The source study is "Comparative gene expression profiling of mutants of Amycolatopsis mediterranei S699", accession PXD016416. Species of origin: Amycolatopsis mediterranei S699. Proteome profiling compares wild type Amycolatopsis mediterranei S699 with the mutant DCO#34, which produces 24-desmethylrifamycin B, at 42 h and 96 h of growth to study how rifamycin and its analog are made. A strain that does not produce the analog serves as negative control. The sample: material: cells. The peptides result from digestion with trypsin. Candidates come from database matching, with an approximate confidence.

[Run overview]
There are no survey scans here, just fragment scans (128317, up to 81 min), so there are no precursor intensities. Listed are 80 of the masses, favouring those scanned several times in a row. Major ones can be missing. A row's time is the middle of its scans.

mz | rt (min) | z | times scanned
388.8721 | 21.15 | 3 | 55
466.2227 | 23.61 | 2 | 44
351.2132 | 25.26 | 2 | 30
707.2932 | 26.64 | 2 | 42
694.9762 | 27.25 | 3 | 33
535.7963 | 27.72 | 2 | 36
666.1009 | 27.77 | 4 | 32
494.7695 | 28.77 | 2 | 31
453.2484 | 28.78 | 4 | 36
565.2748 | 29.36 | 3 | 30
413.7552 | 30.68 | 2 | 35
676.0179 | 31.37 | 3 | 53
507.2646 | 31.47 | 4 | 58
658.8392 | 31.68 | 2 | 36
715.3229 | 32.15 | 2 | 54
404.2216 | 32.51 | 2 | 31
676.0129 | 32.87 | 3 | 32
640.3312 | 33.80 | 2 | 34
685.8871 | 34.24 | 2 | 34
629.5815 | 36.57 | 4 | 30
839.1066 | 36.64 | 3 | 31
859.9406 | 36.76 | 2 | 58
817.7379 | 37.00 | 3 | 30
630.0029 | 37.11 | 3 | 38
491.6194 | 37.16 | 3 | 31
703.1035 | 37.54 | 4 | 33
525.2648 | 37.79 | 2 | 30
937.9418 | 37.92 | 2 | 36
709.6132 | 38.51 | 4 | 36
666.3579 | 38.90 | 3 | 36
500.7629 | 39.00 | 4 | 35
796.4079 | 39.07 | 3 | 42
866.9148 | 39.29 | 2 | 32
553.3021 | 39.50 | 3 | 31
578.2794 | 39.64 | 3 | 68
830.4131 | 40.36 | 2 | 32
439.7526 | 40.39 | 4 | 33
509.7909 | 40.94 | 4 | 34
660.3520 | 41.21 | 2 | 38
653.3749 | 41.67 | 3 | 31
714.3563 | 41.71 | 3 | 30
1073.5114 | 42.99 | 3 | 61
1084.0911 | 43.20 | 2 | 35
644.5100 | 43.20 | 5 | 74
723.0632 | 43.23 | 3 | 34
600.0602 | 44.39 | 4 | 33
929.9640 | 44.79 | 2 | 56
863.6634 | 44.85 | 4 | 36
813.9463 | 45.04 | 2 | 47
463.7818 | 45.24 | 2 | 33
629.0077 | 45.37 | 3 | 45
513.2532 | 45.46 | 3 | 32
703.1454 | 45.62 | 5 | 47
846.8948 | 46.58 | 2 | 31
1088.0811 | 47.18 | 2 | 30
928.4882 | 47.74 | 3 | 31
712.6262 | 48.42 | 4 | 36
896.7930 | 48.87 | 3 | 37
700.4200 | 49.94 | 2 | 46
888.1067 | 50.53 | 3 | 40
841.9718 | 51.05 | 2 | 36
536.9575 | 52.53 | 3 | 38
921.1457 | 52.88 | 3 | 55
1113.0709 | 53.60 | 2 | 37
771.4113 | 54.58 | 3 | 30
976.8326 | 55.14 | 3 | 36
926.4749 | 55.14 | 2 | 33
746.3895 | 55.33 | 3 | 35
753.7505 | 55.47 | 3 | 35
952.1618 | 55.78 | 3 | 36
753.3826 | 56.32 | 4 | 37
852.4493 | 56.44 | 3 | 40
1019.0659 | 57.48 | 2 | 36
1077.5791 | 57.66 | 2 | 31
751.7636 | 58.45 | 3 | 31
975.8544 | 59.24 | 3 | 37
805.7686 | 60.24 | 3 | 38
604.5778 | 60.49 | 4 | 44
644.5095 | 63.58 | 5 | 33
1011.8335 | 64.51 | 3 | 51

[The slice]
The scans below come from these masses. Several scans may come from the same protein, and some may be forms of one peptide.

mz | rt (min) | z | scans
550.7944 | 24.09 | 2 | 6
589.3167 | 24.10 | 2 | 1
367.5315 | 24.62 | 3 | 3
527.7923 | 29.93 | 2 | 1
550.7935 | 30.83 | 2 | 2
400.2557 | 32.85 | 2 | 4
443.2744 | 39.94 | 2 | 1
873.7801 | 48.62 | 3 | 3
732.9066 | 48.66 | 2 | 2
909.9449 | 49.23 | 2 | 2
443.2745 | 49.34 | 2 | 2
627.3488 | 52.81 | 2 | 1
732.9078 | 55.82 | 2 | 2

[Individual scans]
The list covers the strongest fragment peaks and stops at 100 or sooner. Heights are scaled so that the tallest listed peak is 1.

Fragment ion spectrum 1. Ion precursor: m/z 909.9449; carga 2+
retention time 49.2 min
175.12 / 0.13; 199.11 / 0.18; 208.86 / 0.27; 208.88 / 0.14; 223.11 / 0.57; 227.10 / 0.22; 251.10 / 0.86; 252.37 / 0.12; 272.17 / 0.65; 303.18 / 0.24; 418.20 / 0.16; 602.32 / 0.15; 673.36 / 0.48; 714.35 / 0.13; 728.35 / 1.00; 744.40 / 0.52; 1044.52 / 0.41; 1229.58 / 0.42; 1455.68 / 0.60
Fragment matches:
- y1, 175.12
- y3, 303.18
- y4, 418.20
- y6, 602.32
- y7, 673.36
- y8, 744.40
- y10, 1044.52
- y13, 1229.58
- y15, 1455.68
- y15^2+, 728.35
- b2, 251.10
- a2, 223.11
- int. PE-CO, 199.11
- int. PE, 227.10
Matches:
#1 SYLPEGGANWAAAIDGAR, 99%
Protein: Maltooligosyl trehalose synthase (RAM_13175, A0A9R0NV42)

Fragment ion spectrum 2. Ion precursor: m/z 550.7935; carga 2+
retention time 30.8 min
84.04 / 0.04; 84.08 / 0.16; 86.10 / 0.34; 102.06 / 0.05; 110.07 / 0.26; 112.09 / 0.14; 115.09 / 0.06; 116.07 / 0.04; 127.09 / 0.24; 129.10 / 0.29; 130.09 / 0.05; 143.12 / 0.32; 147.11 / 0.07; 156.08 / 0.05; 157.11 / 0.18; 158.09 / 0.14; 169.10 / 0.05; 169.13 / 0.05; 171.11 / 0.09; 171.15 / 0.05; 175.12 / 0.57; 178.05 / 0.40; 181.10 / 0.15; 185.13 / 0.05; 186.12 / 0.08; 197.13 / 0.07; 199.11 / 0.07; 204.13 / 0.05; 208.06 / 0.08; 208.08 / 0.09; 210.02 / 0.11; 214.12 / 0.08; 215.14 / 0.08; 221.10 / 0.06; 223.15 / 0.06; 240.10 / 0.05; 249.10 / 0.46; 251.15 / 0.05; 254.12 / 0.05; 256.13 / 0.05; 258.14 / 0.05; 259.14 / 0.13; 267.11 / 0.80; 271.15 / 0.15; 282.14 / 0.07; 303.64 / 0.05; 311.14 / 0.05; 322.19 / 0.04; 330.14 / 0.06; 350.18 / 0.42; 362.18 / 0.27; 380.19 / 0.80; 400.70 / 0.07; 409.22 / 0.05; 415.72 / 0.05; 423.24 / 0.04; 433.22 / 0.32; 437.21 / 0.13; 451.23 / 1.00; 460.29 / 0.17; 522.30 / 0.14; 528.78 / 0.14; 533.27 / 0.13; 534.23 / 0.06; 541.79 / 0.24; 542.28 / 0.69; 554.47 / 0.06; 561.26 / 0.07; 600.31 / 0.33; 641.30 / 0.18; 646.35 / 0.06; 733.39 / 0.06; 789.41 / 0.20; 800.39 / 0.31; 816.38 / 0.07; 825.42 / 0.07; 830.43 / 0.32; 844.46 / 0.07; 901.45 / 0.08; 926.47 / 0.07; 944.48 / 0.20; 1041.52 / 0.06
Fragment matches:
- y1, 175.12
- y4, 460.29
- y7, 733.39
- y8, 830.43
- y8^2+, 415.72
- y9, 944.48
- b2, 271.15
- b6, 641.30
- b8, 825.42
- b9, 926.47
- y1-H2O, 157.11
- y1-NH3, 158.09
- y2-NH3, 259.14
- b2-NH3, 254.12
- prec-H2O^2+, 541.79
- prec-NH3^2+, 542.28
- imm. E-H2O, 84.04
- imm. L/I, 86.10
- imm. E, 102.06
- imm. R-NH3, 112.09
Matches:
#1 RNPGSELATR, 99%
Protein: Maltooligosyl trehalose synthase (RAM_13175, A0A9R0NV42)

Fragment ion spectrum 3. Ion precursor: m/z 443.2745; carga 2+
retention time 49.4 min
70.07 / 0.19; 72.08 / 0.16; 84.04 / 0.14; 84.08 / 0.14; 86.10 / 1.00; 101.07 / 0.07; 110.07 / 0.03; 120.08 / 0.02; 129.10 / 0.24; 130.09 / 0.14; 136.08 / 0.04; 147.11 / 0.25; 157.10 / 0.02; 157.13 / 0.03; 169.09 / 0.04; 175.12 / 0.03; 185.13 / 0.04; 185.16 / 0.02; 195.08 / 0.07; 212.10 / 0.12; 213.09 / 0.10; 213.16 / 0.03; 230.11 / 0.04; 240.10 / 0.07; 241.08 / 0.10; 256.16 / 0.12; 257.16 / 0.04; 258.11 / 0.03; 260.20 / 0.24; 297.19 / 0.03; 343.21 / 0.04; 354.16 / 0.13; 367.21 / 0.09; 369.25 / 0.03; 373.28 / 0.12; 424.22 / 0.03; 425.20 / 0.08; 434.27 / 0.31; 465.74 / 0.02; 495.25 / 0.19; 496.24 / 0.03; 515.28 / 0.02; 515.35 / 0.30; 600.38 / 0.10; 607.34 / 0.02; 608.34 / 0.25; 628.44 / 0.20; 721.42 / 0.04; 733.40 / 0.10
Fragment matches:
- y1, 147.11
- y2, 260.20
- y3, 373.28
- y5, 515.35
- y6, 628.44
- b2, 258.11
- y1-H2O, 129.10
- y1-NH3, 130.09
- b2-H2O, 240.10
- b2-NH3, 241.08
- b3-NH3, 354.16
- b4-H2O, 424.22
- b4-NH3, 425.20
- b5-H2O, 495.25
- b5-NH3, 496.24
- b6-H2O, 608.34
- b7-H2O, 721.42
- a1, 101.07
- a2, 230.11
- prec-H2O^2+, 434.27
- int. LA-CO, 157.13
- int. LA, 185.13
- int. LAA, 256.16
- int. LAAL, 369.25
- imm. E-H2O, 84.04
- imm. K-NH3, 84.08
- imm. L/I, 86.10
Matches:
#1 QELAALLK, 99%
Protein: Maltooligosyl trehalose synthase (RAM_13175, A0A9R0NV42)

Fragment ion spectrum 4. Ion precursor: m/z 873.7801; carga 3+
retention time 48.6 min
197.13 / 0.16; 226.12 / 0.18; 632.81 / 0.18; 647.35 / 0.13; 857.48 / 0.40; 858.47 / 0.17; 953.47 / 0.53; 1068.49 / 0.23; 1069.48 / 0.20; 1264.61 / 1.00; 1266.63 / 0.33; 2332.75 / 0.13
Fragment matches:
- y9, 953.47
- y10, 1068.49
- y12, 1264.61
- y12^2+, 632.81
- b6, 647.35
- b8, 857.48
- int. PV, 197.13
- int. PQ, 226.12
Matches:
#1 ILHPGEPLPQSWPVDGTTGYDALR, 60%
Protein: Maltooligosyl trehalose synthase (RAM_13175, A0A9R0NV42), if the peptide is right

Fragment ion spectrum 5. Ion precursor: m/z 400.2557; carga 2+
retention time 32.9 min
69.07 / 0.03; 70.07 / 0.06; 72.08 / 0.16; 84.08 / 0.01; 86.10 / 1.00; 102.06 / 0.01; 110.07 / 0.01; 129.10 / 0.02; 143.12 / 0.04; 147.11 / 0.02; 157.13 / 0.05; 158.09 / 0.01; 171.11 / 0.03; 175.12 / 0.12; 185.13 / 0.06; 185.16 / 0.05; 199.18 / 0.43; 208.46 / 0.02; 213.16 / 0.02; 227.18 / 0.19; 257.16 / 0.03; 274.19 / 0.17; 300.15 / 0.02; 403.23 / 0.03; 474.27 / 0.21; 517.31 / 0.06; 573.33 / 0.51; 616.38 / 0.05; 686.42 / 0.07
Fragment matches:
- y1, 175.12
- y2, 274.19
- y3, 403.23
- y4, 474.27
- y5, 573.33
- y6, 686.42
- b2, 227.18
- y1-NH3, 158.09
- y2-NH3, 257.16
- a2, 199.18
- int. VA-CO, 143.12
- int. VA, 171.11
- int. LV-CO, 185.16
- int. LV, 213.16
- int. VAE, 300.15
- imm. V, 72.08
- imm. L/I, 86.10
- imm. E, 102.06
Matches:
#1 ILVAEVR, 99%
Protein: Maltooligosyl trehalose synthase (RAM_13175, A0A9R0NV42)

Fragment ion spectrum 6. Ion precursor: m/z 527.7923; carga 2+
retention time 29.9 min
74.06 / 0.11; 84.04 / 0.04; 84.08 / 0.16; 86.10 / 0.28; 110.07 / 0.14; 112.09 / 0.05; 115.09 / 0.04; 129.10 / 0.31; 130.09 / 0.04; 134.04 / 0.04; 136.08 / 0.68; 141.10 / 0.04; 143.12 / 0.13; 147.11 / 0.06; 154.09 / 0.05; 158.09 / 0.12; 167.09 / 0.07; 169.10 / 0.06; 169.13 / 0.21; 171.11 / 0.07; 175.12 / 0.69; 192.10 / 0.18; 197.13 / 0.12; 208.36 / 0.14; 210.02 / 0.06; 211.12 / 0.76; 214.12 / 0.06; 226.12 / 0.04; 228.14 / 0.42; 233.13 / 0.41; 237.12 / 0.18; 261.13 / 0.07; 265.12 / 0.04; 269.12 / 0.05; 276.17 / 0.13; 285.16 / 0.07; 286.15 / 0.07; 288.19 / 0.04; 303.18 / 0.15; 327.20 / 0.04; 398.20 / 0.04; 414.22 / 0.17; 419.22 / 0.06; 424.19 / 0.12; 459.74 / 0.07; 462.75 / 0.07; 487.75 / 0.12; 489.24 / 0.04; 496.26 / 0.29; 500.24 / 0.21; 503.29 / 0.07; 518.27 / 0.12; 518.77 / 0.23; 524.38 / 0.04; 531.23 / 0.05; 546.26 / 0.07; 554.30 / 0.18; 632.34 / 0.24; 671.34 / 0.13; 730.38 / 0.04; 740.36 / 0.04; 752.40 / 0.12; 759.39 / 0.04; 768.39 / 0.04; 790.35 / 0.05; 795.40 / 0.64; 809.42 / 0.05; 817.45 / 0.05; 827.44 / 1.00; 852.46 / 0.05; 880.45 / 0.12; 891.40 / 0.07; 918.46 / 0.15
Fragment matches:
- y1, 175.12
- y3, 303.18
- y5, 489.24
- y6, 546.26
- y8, 730.38
- y9, 827.44
- y9^2+, 414.22
- b2, 228.14
- b8, 752.40
- b9, 809.42
- y1-NH3, 158.09
- y3-NH3, 286.15
- y6-NH3^2+, 265.12
- b2-NH3, 211.12
- imm. E-H2O, 84.04
- imm. L/I, 86.10
- imm. R-NH3, 112.09
Matches:
#1 ARPALGGEGAR, 99%
Protein: Maltooligosyl trehalose synthase (RAM_13175, A0A9R0NV42)
Apparently also in the isolation window: M[+15.9949]LYEEAKR (2+, m/z 528.26): b2 261.13, b3 424.19, y4 503.29, y5 632.34, y6 795.40

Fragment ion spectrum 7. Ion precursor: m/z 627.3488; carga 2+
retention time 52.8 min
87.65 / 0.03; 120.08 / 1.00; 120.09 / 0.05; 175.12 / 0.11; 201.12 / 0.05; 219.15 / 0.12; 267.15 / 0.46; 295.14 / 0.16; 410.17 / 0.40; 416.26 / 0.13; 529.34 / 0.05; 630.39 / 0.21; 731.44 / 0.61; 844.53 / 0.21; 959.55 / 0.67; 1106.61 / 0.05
Fragment matches:
- y1, 175.12
- y4, 416.26
- y5, 529.34
- y6, 630.39
- y7, 731.44
- y8, 844.53
- y9, 959.55
- y10, 1106.61
- b2, 295.14
- b3, 410.17
- a2, 267.15
- imm. F, 120.08
Matches:
#1 FFDITTLAAVR, 99%
Protein: Maltooligosyl trehalose synthase (RAM_13175, A0A9R0NV42)

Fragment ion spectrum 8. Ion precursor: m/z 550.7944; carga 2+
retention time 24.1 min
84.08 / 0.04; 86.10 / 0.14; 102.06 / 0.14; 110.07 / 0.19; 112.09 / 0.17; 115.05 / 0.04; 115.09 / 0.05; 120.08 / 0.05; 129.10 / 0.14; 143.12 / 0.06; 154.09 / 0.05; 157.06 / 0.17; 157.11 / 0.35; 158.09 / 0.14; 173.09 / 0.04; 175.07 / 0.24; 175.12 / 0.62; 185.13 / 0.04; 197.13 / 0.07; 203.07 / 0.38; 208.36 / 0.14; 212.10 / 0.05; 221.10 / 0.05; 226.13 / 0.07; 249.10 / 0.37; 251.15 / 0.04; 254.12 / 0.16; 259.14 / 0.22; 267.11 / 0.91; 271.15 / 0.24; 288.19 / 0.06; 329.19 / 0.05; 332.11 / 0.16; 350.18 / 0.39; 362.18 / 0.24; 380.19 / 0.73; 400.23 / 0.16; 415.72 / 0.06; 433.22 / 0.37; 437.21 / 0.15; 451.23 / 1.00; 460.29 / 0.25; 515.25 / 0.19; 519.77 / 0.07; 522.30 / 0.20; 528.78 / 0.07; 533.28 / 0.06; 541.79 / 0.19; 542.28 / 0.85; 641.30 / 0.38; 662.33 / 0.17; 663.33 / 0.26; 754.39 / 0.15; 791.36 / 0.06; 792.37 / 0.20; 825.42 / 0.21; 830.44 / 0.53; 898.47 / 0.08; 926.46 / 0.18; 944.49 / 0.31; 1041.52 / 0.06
Same precursor as scan 2, but 7 min earlier. The peaks in common include scan 2's b6, b8, b9, y1, y4, y8, y8^2+ and y9.
Fragment matches:
- y1, 175.12
- y4, 460.29
- y8, 830.44
- y8^2+, 415.72
- y9, 944.49
- b2, 271.15
- b6, 641.30
- b7, 754.39
- b8, 825.42
- b9, 926.46
- y1-H2O, 157.11
- y1-NH3, 158.09
- y2-NH3, 259.14
- y3-H2O, 329.19
- b2-NH3, 254.12
- a9, 898.47
- prec-H2O^2+, 541.79
- prec-NH3^2+, 542.28
- imm. L/I, 86.10
- imm. E, 102.06
- imm. R-NH3, 112.09
Matches:
#1 RNPGSELATR, 99%
Protein: Maltooligosyl trehalose synthase (RAM_13175, A0A9R0NV42)

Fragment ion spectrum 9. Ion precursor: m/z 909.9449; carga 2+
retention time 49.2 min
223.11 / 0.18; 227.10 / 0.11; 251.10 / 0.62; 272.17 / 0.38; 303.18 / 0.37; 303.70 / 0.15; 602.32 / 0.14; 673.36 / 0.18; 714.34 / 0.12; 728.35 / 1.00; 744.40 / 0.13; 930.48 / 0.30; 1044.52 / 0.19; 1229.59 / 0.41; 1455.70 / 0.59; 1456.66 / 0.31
Same precursor as scan 1 and at about the same time. Shared peaks include that scan's y3, y6, y7, y8, y10, y13, y15 and y15^2+.
Fragment matches:
- y3, 303.18
- y6, 602.32
- y7, 673.36
- y8, 744.40
- y9, 930.48
- y10, 1044.52
- y13, 1229.59
- y15, 1455.70
- y15^2+, 728.35
- b2, 251.10
- a2, 223.11
- int. PE, 227.10
Matches:
#1 SYLPEGGANWAAAIDGAR, 99%
Protein: Maltooligosyl trehalose synthase (RAM_13175, A0A9R0NV42)

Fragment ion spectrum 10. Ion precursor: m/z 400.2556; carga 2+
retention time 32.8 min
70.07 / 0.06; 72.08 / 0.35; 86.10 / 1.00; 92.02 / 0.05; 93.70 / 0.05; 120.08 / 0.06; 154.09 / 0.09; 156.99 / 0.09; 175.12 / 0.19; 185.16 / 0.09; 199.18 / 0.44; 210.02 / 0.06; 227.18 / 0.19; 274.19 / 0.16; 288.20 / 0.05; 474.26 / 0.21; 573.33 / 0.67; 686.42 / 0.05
The same precursor as scan 5 and at about the same time. Shared peaks include scan 5's b2, y1, y2, y4, y5 and y6.
Fragment matches:
- y1, 175.12
- y2, 274.19
- y4, 474.26
- y5, 573.33
- y6, 686.42
- b2, 227.18
- a2, 199.18
- imm. V, 72.08
- imm. L/I, 86.10
Matches:
#1 ILVAEVR, 98%
Protein: Maltooligosyl trehalose synthase (RAM_13175, A0A9R0NV42)

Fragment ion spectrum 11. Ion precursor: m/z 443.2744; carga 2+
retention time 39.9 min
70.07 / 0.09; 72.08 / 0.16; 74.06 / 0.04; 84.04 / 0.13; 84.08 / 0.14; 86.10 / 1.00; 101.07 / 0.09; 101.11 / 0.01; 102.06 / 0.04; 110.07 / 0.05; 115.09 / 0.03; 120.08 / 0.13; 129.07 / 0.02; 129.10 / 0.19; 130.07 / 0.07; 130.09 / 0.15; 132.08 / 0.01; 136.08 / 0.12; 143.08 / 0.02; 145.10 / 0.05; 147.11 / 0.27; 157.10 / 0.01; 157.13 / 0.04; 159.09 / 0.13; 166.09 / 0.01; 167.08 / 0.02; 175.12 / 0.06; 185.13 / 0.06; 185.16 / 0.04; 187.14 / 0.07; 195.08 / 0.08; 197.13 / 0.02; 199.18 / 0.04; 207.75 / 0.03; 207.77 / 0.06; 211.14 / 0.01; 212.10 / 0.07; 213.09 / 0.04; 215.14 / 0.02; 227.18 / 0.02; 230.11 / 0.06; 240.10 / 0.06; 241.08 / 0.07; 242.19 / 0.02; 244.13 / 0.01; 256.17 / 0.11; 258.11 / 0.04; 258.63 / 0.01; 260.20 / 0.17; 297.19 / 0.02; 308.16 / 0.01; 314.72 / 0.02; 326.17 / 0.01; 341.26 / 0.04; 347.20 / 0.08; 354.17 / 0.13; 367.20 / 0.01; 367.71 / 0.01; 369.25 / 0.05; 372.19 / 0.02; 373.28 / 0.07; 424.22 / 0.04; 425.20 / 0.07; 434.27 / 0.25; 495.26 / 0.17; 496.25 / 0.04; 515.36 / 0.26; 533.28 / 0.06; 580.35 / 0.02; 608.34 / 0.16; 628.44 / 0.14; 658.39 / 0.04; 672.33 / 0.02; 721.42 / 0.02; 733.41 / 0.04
The same precursor as scan 3, but 9 min earlier. Recurring here: that scan's b2, y1, y2, y3, y5 and y6.
Fragment matches:
- y1, 147.11
- y2, 260.20
- y3, 373.28
- y5, 515.36
- y6, 628.44
- y6^2+, 314.72
- b2, 258.11
- y1-H2O, 129.10
- y1-NH3, 130.09
- y2-H2O, 242.19
- b2-H2O, 240.10
- b2-NH3, 241.08
- b3-NH3, 354.17
- b4-H2O, 424.22
- b4-NH3, 425.20
- b5-H2O, 495.26
- b6-H2O, 608.34
- b7-H2O, 721.42
- a1, 101.07
- a2, 230.11
- prec-H2O^2+, 434.27
- int. AA-CO, 115.09
- int. AA, 143.08
- int. LA-CO, 157.13
- int. LA, 185.13
- int. LL-CO, 199.18
- int. LL, 227.18
- int. LAA, 256.17
- int. LAAL, 369.25
- imm. E-H2O, 84.04
- imm. K-NH3, 84.08
- imm. L/I, 86.10
- imm. K, 101.11
- imm. E, 102.06
Matches:
#1 QELAALLK, 99%
Protein: Maltooligosyl trehalose synthase (RAM_13175, A0A9R0NV42)

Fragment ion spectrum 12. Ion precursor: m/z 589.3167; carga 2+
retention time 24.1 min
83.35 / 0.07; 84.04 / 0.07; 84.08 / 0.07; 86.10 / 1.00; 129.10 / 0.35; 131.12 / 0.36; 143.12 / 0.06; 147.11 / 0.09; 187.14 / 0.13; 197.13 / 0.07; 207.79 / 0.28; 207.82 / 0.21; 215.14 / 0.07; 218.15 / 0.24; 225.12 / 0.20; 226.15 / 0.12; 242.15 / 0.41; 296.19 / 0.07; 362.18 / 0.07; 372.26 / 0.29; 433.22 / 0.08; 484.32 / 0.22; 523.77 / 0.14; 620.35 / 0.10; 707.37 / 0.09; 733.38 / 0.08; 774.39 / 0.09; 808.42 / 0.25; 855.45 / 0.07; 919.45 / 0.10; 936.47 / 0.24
Fragment matches:
- y1, 147.11
- y2, 218.15
- y6, 620.35
- y7, 707.37
- y8, 808.42
- y9, 936.47
- b2, 242.15
- y1-H2O, 129.10
- y9-NH3, 919.45
- y10-H2O^2+, 523.77
- b2-NH3, 225.12
- imm. Q-NH3, 84.04
- imm. K-NH3, 84.08
- imm. L/I, 86.10
Matches:
#1 IQQTSGM[+15.9949]VVAK, 99%
Protein: Maltooligosyl trehalose synthase (RAM_13175, A0A9R0NV42)

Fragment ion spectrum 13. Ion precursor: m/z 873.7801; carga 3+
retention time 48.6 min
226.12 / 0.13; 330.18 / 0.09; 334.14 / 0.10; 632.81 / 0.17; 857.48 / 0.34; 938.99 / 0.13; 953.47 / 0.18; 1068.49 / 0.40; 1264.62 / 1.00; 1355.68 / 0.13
Fragment matches:
- y9, 953.47
- y10, 1068.49
- y12, 1264.62
- y12^2+, 632.81
- b8, 857.48
- int. PQ, 226.12
Matches:
#1 ILHPGEPLPQSWPVDGTTGYDALR, 60%
Protein: Maltooligosyl trehalose synthase (RAM_13175, A0A9R0NV42), if the peptide is right

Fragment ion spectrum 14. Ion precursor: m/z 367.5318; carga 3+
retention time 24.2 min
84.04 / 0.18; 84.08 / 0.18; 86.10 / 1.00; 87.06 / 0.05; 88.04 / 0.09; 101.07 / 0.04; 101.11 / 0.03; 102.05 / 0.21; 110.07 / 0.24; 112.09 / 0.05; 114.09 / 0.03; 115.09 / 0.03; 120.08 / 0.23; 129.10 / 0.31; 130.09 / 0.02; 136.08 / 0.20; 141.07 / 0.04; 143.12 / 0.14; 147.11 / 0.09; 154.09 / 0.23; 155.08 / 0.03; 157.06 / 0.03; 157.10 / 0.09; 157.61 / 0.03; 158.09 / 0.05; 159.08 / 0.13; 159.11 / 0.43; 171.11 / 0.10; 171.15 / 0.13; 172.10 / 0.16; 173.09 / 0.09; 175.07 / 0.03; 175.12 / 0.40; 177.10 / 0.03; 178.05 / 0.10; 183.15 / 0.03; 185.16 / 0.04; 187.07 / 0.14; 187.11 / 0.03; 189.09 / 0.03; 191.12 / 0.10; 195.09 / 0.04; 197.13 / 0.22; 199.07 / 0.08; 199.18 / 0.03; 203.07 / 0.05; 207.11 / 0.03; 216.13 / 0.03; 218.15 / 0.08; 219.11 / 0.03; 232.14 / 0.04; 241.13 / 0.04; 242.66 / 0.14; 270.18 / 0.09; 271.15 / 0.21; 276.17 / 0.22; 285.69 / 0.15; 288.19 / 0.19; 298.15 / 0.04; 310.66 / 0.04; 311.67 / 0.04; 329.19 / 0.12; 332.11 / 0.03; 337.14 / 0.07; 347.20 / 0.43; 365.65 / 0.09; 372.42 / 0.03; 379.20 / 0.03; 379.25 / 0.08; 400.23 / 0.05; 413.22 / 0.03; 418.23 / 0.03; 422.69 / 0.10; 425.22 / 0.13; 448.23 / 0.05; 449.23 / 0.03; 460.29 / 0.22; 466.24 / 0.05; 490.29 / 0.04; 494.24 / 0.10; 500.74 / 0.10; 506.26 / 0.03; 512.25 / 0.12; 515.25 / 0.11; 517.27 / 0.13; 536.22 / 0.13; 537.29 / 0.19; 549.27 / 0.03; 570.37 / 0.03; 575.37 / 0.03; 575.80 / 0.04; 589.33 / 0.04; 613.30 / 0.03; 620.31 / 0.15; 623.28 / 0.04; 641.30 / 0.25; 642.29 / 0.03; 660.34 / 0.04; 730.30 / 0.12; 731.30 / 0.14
Same neutral mass as scan 8, in a different charge state and at about the same time. The peaks in common include that scan's b2, b6, y1 and y4.
Fragment matches:
- y1, 175.12
- y2, 276.17
- y3, 347.20
- y4, 460.29
- y5, 589.33
- b2, 271.15
- b4, 425.22
- b5, 512.25
- b6, 641.30
- y1-NH3, 158.09
- y3-H2O, 329.19
- b5-H2O, 494.24
- b6-H2O, 623.28
- a6, 613.30
- imm. E-H2O, 84.04
- imm. L/I, 86.10
- imm. N, 87.06
- imm. E, 102.05
- imm. R-NH3, 112.09
Matches:
#1 RNPGSELATR, 99%
Protein: Maltooligosyl trehalose synthase (RAM_13175, A0A9R0NV42)

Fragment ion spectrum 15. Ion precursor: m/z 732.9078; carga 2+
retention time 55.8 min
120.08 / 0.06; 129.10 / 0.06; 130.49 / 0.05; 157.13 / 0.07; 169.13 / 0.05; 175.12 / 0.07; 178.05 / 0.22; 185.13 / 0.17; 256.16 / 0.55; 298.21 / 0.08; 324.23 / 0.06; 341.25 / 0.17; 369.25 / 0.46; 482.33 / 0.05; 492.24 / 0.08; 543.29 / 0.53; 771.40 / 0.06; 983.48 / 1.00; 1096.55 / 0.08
Fragment matches:
- y1, 175.12
- y5, 543.29
- y7, 771.40
- y9, 983.48
- y9^2+, 492.24
- y10, 1096.55
- b2, 185.13
- b3, 256.16
- b4, 369.25
- b5, 482.33
- a2, 157.13
- a4, 341.25
- int. ALL, 298.21
- int. LLP, 324.23
Matches:
#1 IAALLPDIDPEAAR, 99%
Protein: Maltooligosyl trehalose synthase (RAM_13175, A0A9R0NV42)

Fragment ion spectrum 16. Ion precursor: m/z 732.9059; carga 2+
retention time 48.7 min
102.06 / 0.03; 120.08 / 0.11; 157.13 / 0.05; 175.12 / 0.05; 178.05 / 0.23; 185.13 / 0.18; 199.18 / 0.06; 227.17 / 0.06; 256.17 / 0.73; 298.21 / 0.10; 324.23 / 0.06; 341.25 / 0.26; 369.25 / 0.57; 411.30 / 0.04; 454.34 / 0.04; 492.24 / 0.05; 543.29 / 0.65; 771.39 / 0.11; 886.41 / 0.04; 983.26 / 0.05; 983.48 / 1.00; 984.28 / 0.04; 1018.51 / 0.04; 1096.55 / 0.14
The same precursor as scan 15, but 7 min earlier. Shared peaks include that scan's b3, b4, y1, y5, y7, y9, y9^2+ and y10.
Fragment matches:
- y1, 175.12
- y5, 543.29
- y7, 771.39
- y8, 886.41
- y9, 983.48
- y9^2+, 492.24
- y10, 1096.55
- b2, 185.13
- b3, 256.17
- b4, 369.25
- a2, 157.13
- a4, 341.25
- int. LL-CO, 199.18
- int. LL, 227.17
- int. ALL, 298.21
- int. LLP, 324.23
- imm. E, 102.06
Matches:
#1 IAALLPDIDPEAAR, 99%
Protein: Maltooligosyl trehalose synthase (RAM_13175, A0A9R0NV42)

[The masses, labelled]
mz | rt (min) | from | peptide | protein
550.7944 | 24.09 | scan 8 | RNPGSELATR | Maltooligosyl trehalose synthase (A0A9R0NV42)
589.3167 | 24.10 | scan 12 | IQQTSGM[+15.9949]VVAK | Maltooligosyl trehalose synthase (A0A9R0NV42)
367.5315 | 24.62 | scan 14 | RNPGSELATR | Maltooligosyl trehalose synthase (A0A9R0NV42)
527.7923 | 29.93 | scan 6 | ARPALGGEGAR | Maltooligosyl trehalose synthase (A0A9R0NV42)
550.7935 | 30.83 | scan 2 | RNPGSELATR | Maltooligosyl trehalose synthase (A0A9R0NV42)
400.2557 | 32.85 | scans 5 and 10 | ILVAEVR | Maltooligosyl trehalose synthase (A0A9R0NV42)
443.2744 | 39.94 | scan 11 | QELAALLK | Maltooligosyl trehalose synthase (A0A9R0NV42)
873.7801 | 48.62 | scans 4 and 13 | ILHPGEPLPQSWPVDGTTGYDALR (uncertain) | Maltooligosyl trehalose synthase (A0A9R0NV42), if the peptide is right
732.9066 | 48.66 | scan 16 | IAALLPDIDPEAAR | Maltooligosyl trehalose synthase (A0A9R0NV42)
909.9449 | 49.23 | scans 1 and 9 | SYLPEGGANWAAAIDGAR | Maltooligosyl trehalose synthase (A0A9R0NV42)
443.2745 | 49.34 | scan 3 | QELAALLK | Maltooligosyl trehalose synthase (A0A9R0NV42)
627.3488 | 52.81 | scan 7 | FFDITTLAAVR | Maltooligosyl trehalose synthase (A0A9R0NV42)
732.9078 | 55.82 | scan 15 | IAALLPDIDPEAAR | Maltooligosyl trehalose synthase (A0A9R0NV42)

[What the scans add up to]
- Scans 1, 2, 3, 5, 6, 7, 8, 9, 10, 11, 12, 14, 15 and 16: 8 peptides of Maltooligosyl trehalose synthase (RAM_13175, A0A9R0NV42). These scans cover residues 60-78, 194-204, 328-334, 336-349, 364-381 and 400-420 of its 758 residues. Scans 4 and 13 may belong here too.